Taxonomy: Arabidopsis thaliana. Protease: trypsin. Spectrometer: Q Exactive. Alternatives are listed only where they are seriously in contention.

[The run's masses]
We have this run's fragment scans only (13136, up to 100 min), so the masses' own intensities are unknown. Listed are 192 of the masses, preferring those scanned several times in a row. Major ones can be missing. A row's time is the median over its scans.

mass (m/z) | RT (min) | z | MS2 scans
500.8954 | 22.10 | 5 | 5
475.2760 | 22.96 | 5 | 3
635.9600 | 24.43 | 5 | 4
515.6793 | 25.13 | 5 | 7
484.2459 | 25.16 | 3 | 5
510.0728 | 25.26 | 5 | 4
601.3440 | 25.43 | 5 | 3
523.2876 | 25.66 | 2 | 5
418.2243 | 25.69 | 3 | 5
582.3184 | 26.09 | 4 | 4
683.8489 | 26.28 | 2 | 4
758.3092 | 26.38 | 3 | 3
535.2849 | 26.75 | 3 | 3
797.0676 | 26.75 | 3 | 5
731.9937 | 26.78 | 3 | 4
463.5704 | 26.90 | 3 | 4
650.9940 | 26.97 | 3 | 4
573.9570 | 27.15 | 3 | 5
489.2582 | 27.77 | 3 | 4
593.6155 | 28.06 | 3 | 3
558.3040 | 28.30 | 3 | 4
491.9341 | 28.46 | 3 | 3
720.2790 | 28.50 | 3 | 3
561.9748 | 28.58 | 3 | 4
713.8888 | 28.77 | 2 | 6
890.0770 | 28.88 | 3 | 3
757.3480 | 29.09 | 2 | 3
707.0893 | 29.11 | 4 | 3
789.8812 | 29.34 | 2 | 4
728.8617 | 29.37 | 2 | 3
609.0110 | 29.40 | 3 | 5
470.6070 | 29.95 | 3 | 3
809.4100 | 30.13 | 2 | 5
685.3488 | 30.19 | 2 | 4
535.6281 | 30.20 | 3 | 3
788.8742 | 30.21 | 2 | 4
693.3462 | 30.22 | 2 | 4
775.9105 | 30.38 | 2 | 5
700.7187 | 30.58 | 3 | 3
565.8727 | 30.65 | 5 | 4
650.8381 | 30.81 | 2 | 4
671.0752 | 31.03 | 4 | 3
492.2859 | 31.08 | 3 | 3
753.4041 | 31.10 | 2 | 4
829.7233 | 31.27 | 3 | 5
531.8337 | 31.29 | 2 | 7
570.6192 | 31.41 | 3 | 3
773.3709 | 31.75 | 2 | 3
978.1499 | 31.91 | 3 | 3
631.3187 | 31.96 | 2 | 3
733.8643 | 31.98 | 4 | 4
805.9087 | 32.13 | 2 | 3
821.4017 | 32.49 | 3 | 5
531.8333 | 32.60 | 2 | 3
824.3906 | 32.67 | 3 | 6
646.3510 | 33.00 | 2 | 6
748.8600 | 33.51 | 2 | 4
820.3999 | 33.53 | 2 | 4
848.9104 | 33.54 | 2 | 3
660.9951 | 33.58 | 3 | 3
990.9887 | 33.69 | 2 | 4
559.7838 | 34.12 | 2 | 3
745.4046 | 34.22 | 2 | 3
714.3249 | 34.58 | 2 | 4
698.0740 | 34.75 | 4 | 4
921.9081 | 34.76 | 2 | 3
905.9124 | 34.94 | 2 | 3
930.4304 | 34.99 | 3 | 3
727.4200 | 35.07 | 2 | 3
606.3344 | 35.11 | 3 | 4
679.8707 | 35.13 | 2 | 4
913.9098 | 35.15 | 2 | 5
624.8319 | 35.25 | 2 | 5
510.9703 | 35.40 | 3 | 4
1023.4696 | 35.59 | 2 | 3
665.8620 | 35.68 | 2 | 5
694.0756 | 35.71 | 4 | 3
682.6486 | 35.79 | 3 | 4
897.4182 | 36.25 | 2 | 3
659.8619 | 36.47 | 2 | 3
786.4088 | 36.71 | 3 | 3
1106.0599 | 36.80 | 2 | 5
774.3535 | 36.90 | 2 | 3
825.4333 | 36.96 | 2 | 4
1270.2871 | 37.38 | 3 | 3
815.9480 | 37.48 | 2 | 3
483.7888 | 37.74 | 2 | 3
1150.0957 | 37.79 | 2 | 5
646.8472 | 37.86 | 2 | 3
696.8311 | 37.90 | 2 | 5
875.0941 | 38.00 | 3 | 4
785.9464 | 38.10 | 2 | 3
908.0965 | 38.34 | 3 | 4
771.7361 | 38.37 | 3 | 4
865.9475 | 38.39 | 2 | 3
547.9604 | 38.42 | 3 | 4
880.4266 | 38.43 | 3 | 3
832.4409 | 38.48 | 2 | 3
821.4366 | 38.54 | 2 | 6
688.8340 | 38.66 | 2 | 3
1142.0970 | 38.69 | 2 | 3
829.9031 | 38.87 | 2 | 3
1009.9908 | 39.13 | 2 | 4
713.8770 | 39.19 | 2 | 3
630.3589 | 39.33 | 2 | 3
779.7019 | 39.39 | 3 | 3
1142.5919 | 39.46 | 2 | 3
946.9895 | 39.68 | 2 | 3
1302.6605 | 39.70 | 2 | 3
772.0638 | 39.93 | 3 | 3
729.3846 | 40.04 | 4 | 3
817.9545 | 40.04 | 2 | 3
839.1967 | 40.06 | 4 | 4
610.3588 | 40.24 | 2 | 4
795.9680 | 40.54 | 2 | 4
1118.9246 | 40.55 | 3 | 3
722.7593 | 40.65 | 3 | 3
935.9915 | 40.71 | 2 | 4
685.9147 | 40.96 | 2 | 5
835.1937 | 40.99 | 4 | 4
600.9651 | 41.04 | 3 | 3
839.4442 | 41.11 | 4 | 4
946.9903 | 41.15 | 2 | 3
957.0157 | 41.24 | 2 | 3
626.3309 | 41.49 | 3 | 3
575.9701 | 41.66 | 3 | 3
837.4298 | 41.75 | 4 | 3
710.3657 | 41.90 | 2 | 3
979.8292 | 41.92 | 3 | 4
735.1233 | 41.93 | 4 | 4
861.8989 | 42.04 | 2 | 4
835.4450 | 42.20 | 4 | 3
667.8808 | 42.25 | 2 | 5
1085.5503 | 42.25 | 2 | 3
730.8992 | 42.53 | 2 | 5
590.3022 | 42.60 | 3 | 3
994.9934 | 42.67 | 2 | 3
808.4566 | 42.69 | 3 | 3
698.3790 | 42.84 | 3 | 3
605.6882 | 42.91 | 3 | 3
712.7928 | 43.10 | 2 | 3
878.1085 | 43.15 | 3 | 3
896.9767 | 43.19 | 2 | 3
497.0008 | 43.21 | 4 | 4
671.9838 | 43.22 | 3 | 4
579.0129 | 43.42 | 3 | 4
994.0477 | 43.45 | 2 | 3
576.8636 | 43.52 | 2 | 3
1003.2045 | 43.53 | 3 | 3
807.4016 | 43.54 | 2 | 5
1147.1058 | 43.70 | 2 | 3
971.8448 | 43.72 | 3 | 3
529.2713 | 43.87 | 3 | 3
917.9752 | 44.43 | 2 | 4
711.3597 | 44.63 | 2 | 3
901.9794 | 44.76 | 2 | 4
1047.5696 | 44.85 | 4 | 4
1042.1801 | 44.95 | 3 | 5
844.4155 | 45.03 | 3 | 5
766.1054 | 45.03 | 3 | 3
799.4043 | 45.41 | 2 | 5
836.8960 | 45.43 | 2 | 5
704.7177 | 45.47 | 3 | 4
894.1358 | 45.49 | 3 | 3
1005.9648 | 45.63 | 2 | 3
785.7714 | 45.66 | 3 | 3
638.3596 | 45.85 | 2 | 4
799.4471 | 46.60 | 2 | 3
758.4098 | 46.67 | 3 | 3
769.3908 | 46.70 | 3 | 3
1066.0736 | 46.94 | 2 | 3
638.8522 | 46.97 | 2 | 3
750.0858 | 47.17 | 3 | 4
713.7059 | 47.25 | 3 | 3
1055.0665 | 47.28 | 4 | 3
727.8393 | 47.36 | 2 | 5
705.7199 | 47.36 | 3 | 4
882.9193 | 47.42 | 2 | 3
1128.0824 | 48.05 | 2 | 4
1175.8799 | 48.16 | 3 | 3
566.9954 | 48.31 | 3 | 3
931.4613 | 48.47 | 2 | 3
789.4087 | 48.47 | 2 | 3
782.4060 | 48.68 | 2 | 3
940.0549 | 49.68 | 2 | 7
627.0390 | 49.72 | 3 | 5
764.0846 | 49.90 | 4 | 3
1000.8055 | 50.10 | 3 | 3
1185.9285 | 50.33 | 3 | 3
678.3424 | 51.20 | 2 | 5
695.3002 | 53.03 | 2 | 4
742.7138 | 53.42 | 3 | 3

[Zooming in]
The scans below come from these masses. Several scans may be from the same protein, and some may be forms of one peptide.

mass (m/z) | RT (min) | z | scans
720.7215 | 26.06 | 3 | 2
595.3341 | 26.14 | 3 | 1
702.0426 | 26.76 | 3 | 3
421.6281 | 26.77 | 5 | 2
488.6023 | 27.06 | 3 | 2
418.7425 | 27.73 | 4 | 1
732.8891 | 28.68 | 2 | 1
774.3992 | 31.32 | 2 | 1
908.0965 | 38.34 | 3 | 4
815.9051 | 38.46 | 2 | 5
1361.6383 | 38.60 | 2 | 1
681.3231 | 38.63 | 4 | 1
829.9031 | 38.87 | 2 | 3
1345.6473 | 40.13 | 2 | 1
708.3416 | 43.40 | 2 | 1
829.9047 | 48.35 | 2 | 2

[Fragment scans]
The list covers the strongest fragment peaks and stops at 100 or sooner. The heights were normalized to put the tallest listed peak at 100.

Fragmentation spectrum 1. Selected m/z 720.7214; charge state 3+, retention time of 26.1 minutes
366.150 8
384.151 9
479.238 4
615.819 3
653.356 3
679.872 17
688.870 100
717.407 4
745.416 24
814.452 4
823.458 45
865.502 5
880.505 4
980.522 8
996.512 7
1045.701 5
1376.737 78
Peptide call: EGQSIGVIPEGIDK[Carbamidomethyl]NGKPHK
How sure: outside chance
Next best: EGQSIGVIPEGIDKNGK[Carbamidomethyl]PHK - outside chance; EGQSIGVIPEGIDKNGKPH[Carbamidomethyl]K - outside chance
Positional isomers that this scan does not fully resolve.
From: Ferredoxin--NADP reductase, leaf isozyme 1, chloroplastic (LFNR1, Q9FKW6), if the peptide is right
Fragment matches (top candidate): {"y12(2+)": 688.870, "y12": 1376.737, "y15(2+)": 823.458, "y13(2+)": 745.416, "y12-18(2+)": 679.872, "b4-18": 384.151, "y8": 980.522, "y7": 865.502, "y15-18(2+)": 814.452}

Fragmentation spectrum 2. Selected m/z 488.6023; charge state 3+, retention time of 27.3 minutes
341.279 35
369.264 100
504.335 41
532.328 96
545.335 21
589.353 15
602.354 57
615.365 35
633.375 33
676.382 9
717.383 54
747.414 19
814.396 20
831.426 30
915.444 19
Peptide call: RLVYTNDGGEIVK
How sure: secure
From: Ferredoxin--NADP reductase, leaf isozyme 1, chloroplastic (LFNR1, Q9FKW6)
Fragment matches: {"b3": 369.264, "b4": 532.328, "y6": 602.354, "y7": 717.383, "a4": 504.335, "b5-18": 615.365, "b5": 633.375, "y8": 831.426, "y5": 545.335, "y8-17": 814.396, "b6": 747.414, "y9-17": 915.444}

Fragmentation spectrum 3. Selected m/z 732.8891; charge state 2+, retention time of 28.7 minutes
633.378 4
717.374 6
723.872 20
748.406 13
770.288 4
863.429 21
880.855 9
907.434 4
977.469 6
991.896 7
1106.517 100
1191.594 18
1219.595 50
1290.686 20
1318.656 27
Compared with scan 2, the neutral mass is about 0.98 Da heavier. Shared peaks include that scan's b5 and y7. Shifted by that mass: that scan's b6 to 748.406.
Peptide call: RLVYTN[Deamidated]DGGEIVK
How sure: secure
From: Ferredoxin--NADP reductase, leaf isozyme 1, chloroplastic (LFNR1, Q9FKW6)
Fragment matches: {"b10": 1106.517, "b11": 1219.595, "b12": 1318.656, "b7": 863.429, "precursor-18(2+)": 723.872, "b6": 748.406, "y7": 717.374, "b9": 977.469, "b5": 633.378}

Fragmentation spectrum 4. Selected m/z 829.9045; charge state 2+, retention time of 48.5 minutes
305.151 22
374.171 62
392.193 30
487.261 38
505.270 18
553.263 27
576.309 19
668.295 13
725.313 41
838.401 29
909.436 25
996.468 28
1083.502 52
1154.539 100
Peptide call: [Formyl]-LYSIASSAIGDFGDSK
How sure: probable
From: Ferredoxin--NADP reductase, leaf isozyme 1, chloroplastic (LFNR1, Q9FKW6)
Fragment matches: {"y12": 1154.539, "b3-18": 374.171, "y11": 1083.502, "y7": 725.313, "b4-18": 487.261, "y8": 838.401, "y10": 996.468, "y5": 553.263, "y9": 909.436, "b2": 305.151, "b5": 576.309, "b4": 505.270, "y6": 668.295}

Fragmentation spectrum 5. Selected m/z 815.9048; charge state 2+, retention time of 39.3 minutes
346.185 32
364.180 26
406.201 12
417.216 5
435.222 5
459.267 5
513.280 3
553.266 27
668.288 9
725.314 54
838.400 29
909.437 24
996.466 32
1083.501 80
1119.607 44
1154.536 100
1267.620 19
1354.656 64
Against scan 4, the neutral mass is about 28.00 Da lighter. Shared peaks include that scan's y5, y6, y7, y8, y9, y10, y11 and y12.
Peptide call: LYSIASSAIGDFGDSK
How sure: secure
From: Ferredoxin--NADP reductase, leaf isozyme 1, chloroplastic (LFNR1, Q9FKW6)
Fragment matches: {"y12": 1154.536, "y11": 1083.501, "y14": 1354.656, "y7": 725.314, "y10": 996.466, "y8": 838.400, "y5": 553.266, "y9": 909.437, "y13": 1267.620, "y4": 406.201, "y6": 668.288, "b4-18": 459.267}

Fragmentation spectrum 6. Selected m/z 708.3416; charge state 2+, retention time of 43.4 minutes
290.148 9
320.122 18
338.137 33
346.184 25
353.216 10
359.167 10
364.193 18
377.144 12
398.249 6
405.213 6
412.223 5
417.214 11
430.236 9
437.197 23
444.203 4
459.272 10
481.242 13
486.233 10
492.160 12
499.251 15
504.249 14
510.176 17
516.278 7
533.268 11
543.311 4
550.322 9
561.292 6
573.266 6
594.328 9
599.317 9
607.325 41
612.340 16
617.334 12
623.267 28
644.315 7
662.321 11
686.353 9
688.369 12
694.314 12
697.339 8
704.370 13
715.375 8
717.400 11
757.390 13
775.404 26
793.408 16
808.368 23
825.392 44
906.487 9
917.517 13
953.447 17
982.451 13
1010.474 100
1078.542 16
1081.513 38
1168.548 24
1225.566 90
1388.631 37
Relative to scan 5, the neutral mass is about 215.13 Da lighter. Shifted by that mass: scan 5's y5 to 338.137 (y3 here), y7 to 510.176 (y5 here), y8 to 623.267 (y6 here), y9 to 694.314 (y7 here).
Peptide call: LYSIASSAIGDFGD
How sure: probable
From: Ferredoxin--NADP reductase, leaf isozyme 1, chloroplastic (LFNR1, Q9FKW6)
Fragment matches: {"y3": 338.137, "y6": 623.267, "b8-18": 775.404, "b3": 364.193, "y3-18": 320.122, "y5": 510.176, "b8": 793.408, "b11": 1078.542, "b7-18": 704.370, "y7": 694.314, "b6-18": 617.334, "internal GDFG": 377.144, "b9": 906.487}

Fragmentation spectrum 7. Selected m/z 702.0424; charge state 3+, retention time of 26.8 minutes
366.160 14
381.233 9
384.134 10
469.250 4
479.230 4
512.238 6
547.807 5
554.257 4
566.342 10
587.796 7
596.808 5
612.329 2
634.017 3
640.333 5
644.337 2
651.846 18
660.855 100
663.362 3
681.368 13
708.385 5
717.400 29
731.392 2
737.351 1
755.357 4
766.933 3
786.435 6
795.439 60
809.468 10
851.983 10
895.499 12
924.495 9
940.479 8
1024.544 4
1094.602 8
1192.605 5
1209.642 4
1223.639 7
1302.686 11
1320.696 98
Peptide call: EGQSIGVIPEGIDKN[Deamidated]GKPHK
How sure: secure
From: Ferredoxin--NADP reductase, leaf isozyme 1, chloroplastic (LFNR1, Q9FKW6)
Fragment matches: {"y12(2+)": 660.855, "y12": 1320.696, "y15(2+)": 795.439, "y13(2+)": 717.400, "y12-18(2+)": 651.846, "y6": 681.368, "y17(2+)": 895.499, "y12-18": 1302.686, "y16(2+)": 851.983, "y7": 809.468, "y5": 566.342, "y8": 924.495, "y3": 381.233, "y10": 1094.602, "y11": 1223.639, "y15-18(2+)": 786.435, "internal PEGID": 512.238, "internal PEGIDK": 640.333, "y10(2+)": 547.807, "y13-18(2+)": 708.385, "b6-18": 554.257, "y14(2+)": 766.933, "y11(2+)": 612.329}

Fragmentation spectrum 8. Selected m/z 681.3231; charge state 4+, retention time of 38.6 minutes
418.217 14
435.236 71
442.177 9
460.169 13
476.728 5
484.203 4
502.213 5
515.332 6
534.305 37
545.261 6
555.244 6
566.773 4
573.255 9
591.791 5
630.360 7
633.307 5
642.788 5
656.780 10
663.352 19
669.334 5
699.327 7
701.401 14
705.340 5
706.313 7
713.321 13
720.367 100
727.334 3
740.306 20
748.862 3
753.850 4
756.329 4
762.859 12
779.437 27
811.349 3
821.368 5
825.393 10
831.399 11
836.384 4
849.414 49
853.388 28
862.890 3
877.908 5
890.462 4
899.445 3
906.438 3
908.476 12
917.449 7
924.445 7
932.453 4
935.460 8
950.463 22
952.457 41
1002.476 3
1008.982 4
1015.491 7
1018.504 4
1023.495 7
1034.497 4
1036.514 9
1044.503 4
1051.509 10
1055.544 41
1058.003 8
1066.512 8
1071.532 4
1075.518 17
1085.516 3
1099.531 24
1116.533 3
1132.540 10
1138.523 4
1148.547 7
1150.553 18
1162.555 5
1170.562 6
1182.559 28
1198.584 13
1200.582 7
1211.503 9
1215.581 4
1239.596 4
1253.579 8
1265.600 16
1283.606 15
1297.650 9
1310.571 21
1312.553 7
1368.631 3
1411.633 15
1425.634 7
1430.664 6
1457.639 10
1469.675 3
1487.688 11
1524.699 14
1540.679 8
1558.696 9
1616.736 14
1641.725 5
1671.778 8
Peptide call: ITGDDAPGETW[Dioxidation]HIVFTTEGEVPYR
How sure: probable
From: Ferredoxin--NADP reductase, leaf isozyme 1, chloroplastic (LFNR1, Q9FKW6)
Fragment matches: {"y6": 720.367, "y3": 435.236, "y7": 849.414, "y4": 534.305, "y8": 950.463, "internal PGETW[Dioxidation]H": 740.306, "y5": 663.352, "y18(2+)": 1075.518, "b14": 1524.699, "b13(2+)": 713.321, "y10": 1198.584, "b14(2+)": 762.859, "y7-18": 831.399, "b12(2+)": 656.780, "y9": 1051.509, "b6": 573.255, "y11": 1297.650, "y18-18(2+)": 1066.512, "b15": 1671.778, "b12": 1312.553, "b13": 1425.634, "a6": 545.261, "b6-18": 555.244, "b5": 502.213, "b16-18(2+)": 877.908, "b5-18": 484.203, "b14-18(2+)": 753.850, "b15(2+)": 836.384, "y9-17": 1034.497, "y8-18": 932.453, "b8": 727.334}

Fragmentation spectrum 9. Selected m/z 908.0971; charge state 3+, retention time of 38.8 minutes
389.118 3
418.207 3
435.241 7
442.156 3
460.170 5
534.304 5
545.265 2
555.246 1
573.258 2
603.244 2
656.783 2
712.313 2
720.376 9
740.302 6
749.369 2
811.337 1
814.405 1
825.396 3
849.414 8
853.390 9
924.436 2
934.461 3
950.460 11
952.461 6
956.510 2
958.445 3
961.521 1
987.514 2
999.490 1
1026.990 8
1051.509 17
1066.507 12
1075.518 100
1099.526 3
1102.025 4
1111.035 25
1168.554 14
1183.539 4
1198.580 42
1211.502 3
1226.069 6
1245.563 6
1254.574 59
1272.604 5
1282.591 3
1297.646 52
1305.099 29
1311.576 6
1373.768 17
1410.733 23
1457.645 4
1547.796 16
Same neutral mass as scan 8, at another charge and at about the same time. The peaks in common include scan 8's y4, y6, y7, y8, y9, y10, y11 and y18(2+).
Peptide call: ITGDDAPGETW[Dioxidation]HIVFTTEGEVPYR
How sure: probable
From: Ferredoxin--NADP reductase, leaf isozyme 1, chloroplastic (LFNR1, Q9FKW6)
Fragment matches: {"y18(2+)": 1075.518, "y22(2+)": 1254.574, "y11": 1297.646, "y10": 1198.580, "y23(2+)": 1305.099, "y19(2+)": 1111.035, "y12": 1410.733, "y9": 1051.509, "y13": 1547.796, "y20(2+)": 1168.554, "y18-18(2+)": 1066.507, "y8": 950.460, "y6": 720.376, "y17(2+)": 1026.990, "y7": 849.414, "y3": 435.241, "y21(2+)": 1226.069, "internal PGETW[Dioxidation]H": 740.302, "y22-18(2+)": 1245.563, "y4": 534.304, "y19-18(2+)": 1102.025, "y3-17": 418.207, "b6": 573.258, "internal PGETW[Dioxidation]": 603.244, "b12(2+)": 656.783, "b6-18": 555.246}

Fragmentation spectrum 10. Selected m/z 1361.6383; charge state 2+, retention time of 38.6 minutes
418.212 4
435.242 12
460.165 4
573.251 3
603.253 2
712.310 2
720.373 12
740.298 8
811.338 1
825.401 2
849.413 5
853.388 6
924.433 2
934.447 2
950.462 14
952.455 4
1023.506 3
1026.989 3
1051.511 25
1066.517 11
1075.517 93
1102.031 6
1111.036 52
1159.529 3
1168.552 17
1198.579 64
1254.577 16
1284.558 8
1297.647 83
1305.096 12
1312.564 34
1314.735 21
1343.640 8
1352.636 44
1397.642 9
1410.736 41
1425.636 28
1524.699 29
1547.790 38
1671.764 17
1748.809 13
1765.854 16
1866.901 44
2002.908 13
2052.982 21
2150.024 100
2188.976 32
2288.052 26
Same neutral mass as scan 8, at another charge and at about the same time. The peaks in common include that scan's y3, y6, y7, y8, y9, y10, y11 and y18(2+).
Peptide call: ITGDDAPGETW[Dioxidation]HIVFTTEGEVPYR
How sure: probable
From: Ferredoxin--NADP reductase, leaf isozyme 1, chloroplastic (LFNR1, Q9FKW6)
Fragment matches: {"y18": 2150.024, "y18(2+)": 1075.517, "y11": 1297.647, "y10": 1198.579, "y19(2+)": 1111.036, "precursor-18(2+)": 1352.636, "y15": 1866.901, "y12": 1410.736, "y13": 1547.790, "b12": 1312.564, "b20": 2188.976, "b14": 1524.699, "b13": 1425.636, "b21": 2288.052, "y9": 1051.511, "y17": 2052.982, "y20(2+)": 1168.552, "b15": 1671.764, "y14": 1765.854, "y22(2+)": 1254.577, "y8": 950.462, "b18": 2002.908, "y6": 720.373, "y3": 435.242, "y23(2+)": 1305.096, "y18-18(2+)": 1066.517, "a13": 1397.642, "a12": 1284.558, "internal PGETW[Dioxidation]H": 740.298, "y19-18(2+)": 1102.031, "y7": 849.413, "y3-17": 418.212, "y17(2+)": 1026.989, "y20-18(2+)": 1159.529, "b6": 573.251}

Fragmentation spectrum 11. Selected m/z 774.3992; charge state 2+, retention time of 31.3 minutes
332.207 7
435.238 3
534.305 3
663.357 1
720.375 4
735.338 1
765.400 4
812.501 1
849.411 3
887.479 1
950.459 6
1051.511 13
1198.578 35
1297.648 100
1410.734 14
Compared with scan 10, this peptide measures about 1174.48 Da lighter. Shared peaks include that scan's y3, y6, y7, y8, y9, y10, y11 and y12.
Peptide call: HIVFTTEGEVPYR
How sure: secure
From: Ferredoxin--NADP reductase, leaf isozyme 1, chloroplastic (LFNR1, Q9FKW6)
Fragment matches: {"y11": 1297.648, "y10": 1198.578, "y12": 1410.734, "y9": 1051.511, "b3-18": 332.207, "y8": 950.459, "y6": 720.375, "precursor-18(2+)": 765.400, "y4": 534.305, "y3": 435.238, "y7": 849.411, "y5": 663.357}

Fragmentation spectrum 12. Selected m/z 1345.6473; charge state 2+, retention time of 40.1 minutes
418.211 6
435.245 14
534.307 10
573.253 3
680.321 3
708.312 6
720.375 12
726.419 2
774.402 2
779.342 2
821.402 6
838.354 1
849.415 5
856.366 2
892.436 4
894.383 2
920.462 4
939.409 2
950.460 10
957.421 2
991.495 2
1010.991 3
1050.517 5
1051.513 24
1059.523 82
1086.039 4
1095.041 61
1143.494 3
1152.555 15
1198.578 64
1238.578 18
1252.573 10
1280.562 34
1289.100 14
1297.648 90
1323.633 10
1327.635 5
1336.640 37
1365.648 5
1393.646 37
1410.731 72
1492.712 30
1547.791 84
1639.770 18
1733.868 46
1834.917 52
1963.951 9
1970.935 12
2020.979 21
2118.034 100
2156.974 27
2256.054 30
Relative to scan 10, the neutral mass is about 31.98 Da lighter. Shared peaks include scan 10's y6, y7, y8, y9, y10, y11, y12 and y13. Moved by the same mass: scan 10's b12 to 1280.562, b13 to 1393.646, b14 to 1492.712, b15 to 1639.770, b18 to 1970.935.
Peptide call: ITGDDAPGETWHIVFTTEGEVPYR
How sure: secure
From: Ferredoxin--NADP reductase, leaf isozyme 1, chloroplastic (LFNR1, Q9FKW6)
Fragment matches: {"y18": 2118.034, "y11": 1297.648, "y13": 1547.791, "y18(2+)": 1059.523, "y12": 1410.731, "y10": 1198.578, "y19(2+)": 1095.041, "y15": 1834.917, "y14": 1733.868, "b13": 1393.646, "precursor-18(2+)": 1336.640, "b12": 1280.562, "b21": 2256.054, "b14": 1492.712, "b20": 2156.974, "y9": 1051.513, "y17": 2020.979, "b15": 1639.770, "y22(2+)": 1238.578, "y20(2+)": 1152.555, "y23(2+)": 1289.100, "y6": 720.375, "b18": 1970.935, "y8": 950.460, "y4": 534.307, "y16": 1963.951, "internal PGETWH": 708.312, "y3-17": 418.211, "y7": 849.415, "y18-18(2+)": 1050.517, "a13": 1365.648, "y19-18(2+)": 1086.039, "b6": 573.253, "y17(2+)": 1010.991, "b11": 1143.494, "b10": 957.421, "b10-18": 939.409, "y13(2+)": 774.402, "b9": 856.366, "b9-18": 838.354}

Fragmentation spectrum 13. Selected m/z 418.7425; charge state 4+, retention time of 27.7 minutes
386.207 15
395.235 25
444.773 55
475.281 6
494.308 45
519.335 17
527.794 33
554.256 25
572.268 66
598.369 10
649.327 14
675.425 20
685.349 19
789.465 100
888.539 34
Peptide call: KQEEGIVVNK[Formyl]FKPK
How sure: probable
From: Ferredoxin--NADP reductase, leaf isozyme 1, chloroplastic (LFNR1, Q9FKW6)
Fragment matches: {"y6": 789.465, "b5": 572.268, "y7(2+)": 444.773, "y8(2+)": 494.308, "y7": 888.539, "b5-18": 554.256, "y6(2+)": 395.235, "y5": 675.425, "y4": 519.335, "b3": 386.207}

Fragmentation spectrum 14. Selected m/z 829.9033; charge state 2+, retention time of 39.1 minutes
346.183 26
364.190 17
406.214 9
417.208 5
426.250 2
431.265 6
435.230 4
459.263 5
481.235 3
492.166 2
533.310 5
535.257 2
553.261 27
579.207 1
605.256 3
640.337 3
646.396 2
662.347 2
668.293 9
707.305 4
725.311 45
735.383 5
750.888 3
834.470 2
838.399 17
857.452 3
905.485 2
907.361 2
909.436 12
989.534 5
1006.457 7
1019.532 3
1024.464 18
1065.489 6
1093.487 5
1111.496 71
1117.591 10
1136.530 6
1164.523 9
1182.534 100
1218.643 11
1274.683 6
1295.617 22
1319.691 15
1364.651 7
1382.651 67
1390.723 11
Same precursor as scan 4, but 9 min earlier. A modification may sit on another residue here, which would move the fragments between the two sites. Shared peaks include that scan's y5, y6, y7, y8 and y9.
Peptide call: LYSIASS[Formyl]AIGDFGDSK
How sure: probable
From: Ferredoxin--NADP reductase, leaf isozyme 1, chloroplastic (LFNR1, Q9FKW6)
Fragment matches: {"y12": 1182.534, "y11": 1111.496, "y14": 1382.651, "y7": 725.311, "y5": 553.261, "y13": 1295.617, "y10": 1024.464, "b3": 364.190, "y8": 838.399, "y9": 909.436, "y6": 668.293, "y12-18": 1164.523, "y10-18": 1006.457, "y14-18": 1364.651, "y11-18": 1093.487, "b4-18": 459.263, "y7-18": 707.305, "y5-18": 535.257}

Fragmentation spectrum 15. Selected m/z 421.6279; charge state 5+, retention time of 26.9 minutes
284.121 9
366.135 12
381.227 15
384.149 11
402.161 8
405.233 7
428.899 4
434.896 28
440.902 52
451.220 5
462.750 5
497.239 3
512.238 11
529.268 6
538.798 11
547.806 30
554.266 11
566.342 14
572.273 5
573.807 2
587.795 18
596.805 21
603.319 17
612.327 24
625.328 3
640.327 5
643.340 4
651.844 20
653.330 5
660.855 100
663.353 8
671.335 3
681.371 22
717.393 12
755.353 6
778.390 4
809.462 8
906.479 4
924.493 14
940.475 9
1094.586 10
The same neutral mass as scan 7, at another charge and at about the same time. Shared peaks include scan 7's y6, y7, y8, y10, y10(2+), y11(2+), y12(2+) and y13(2+).
Peptide call: EGQSIGVIPEGIDKN[Deamidated]GKPHK
How sure: secure
From: Ferredoxin--NADP reductase, leaf isozyme 1, chloroplastic (LFNR1, Q9FKW6)
Fragment matches: {"y12(2+)": 660.855, "y12(3+)": 440.902, "y10(2+)": 547.806, "y11(2+)": 612.327, "y6": 681.371, "y12-18(2+)": 651.844, "y11-18(2+)": 603.319, "y3": 381.227, "y8": 924.493, "y5": 566.342, "y13(2+)": 717.393, "y10-18(2+)": 538.798, "b4-18": 384.149, "internal PEGID": 512.238, "b6-18": 554.266, "y10": 1094.586, "b4": 402.161, "y7": 809.462, "y7(2+)": 405.233, "internal PEGIDK": 640.327, "b6": 572.273, "b19(3+)": 653.330, "y8(2+)": 462.750, "a7": 643.340, "y8-18": 906.479, "b5-18": 497.239, "b7": 671.335}

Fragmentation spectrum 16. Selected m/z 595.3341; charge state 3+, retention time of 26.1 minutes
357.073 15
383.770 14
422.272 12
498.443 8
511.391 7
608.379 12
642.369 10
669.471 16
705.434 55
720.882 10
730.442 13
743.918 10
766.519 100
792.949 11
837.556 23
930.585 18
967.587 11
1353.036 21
Peptide call: AQVTTDTTEAPPVKVVK
How sure: probable
From: Ferredoxin--NADP reductase, leaf isozyme 1, chloroplastic (LFNR1, Q9FKW6)
Fragment matches: {"y7": 766.519, "y8": 837.556, "y6": 669.471, "y7(2+)": 383.770, "y15(2+)": 792.949, "y12(2+)": 642.369}

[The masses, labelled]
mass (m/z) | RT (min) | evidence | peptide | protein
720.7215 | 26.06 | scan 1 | EGQSIGVIPEGIDK[Carbamidomethyl]NGKPHK (only a guess) | LFNR1, if the peptide is right
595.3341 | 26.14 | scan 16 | AQVTTDTTEAPPVKVVK | LFNR1
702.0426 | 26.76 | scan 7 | EGQSIGVIPEGIDKN[Deamidated]GKPHK | LFNR1
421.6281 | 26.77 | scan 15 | EGQSIGVIPEGIDKN[Deamidated]GKPHK | LFNR1
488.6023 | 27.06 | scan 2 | RLVYTNDGGEIVK | LFNR1
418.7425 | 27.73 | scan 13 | KQEEGIVVNK[Formyl]FKPK | LFNR1
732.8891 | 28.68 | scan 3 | RLVYTN[Deamidated]DGGEIVK | LFNR1
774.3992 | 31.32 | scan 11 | HIVFTTEGEVPYR | LFNR1
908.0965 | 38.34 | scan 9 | ITGDDAPGETW[Dioxidation]HIVFTTEGEVPYR | LFNR1
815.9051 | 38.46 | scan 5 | LYSIASSAIGDFGDSK | LFNR1
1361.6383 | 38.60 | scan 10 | ITGDDAPGETW[Dioxidation]HIVFTTEGEVPYR | LFNR1
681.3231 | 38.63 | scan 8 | ITGDDAPGETW[Dioxidation]HIVFTTEGEVPYR | LFNR1
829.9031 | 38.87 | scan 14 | LYSIASS[Formyl]AIGDFGDSK | LFNR1
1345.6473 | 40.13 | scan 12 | ITGDDAPGETWHIVFTTEGEVPYR | LFNR1
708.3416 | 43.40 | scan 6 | LYSIASSAIGDFGD | LFNR1
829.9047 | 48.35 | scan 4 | [Formyl]-LYSIASSAIGDFGDSK | LFNR1

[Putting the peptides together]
- Scans 2, 3, 4, 5, 6, 7, 8, 9, 10, 11, 12, 13, 14, 15 and 16: 8 peptides of Ferredoxin--NADP reductase, leaf isozyme 1, chloroplastic (LFNR1, Q9FKW6). These scans cover residues 48-64, 68-81, 94-137, 140-155 and 163-175 of its 360 residues. Scan 1 may belong here too.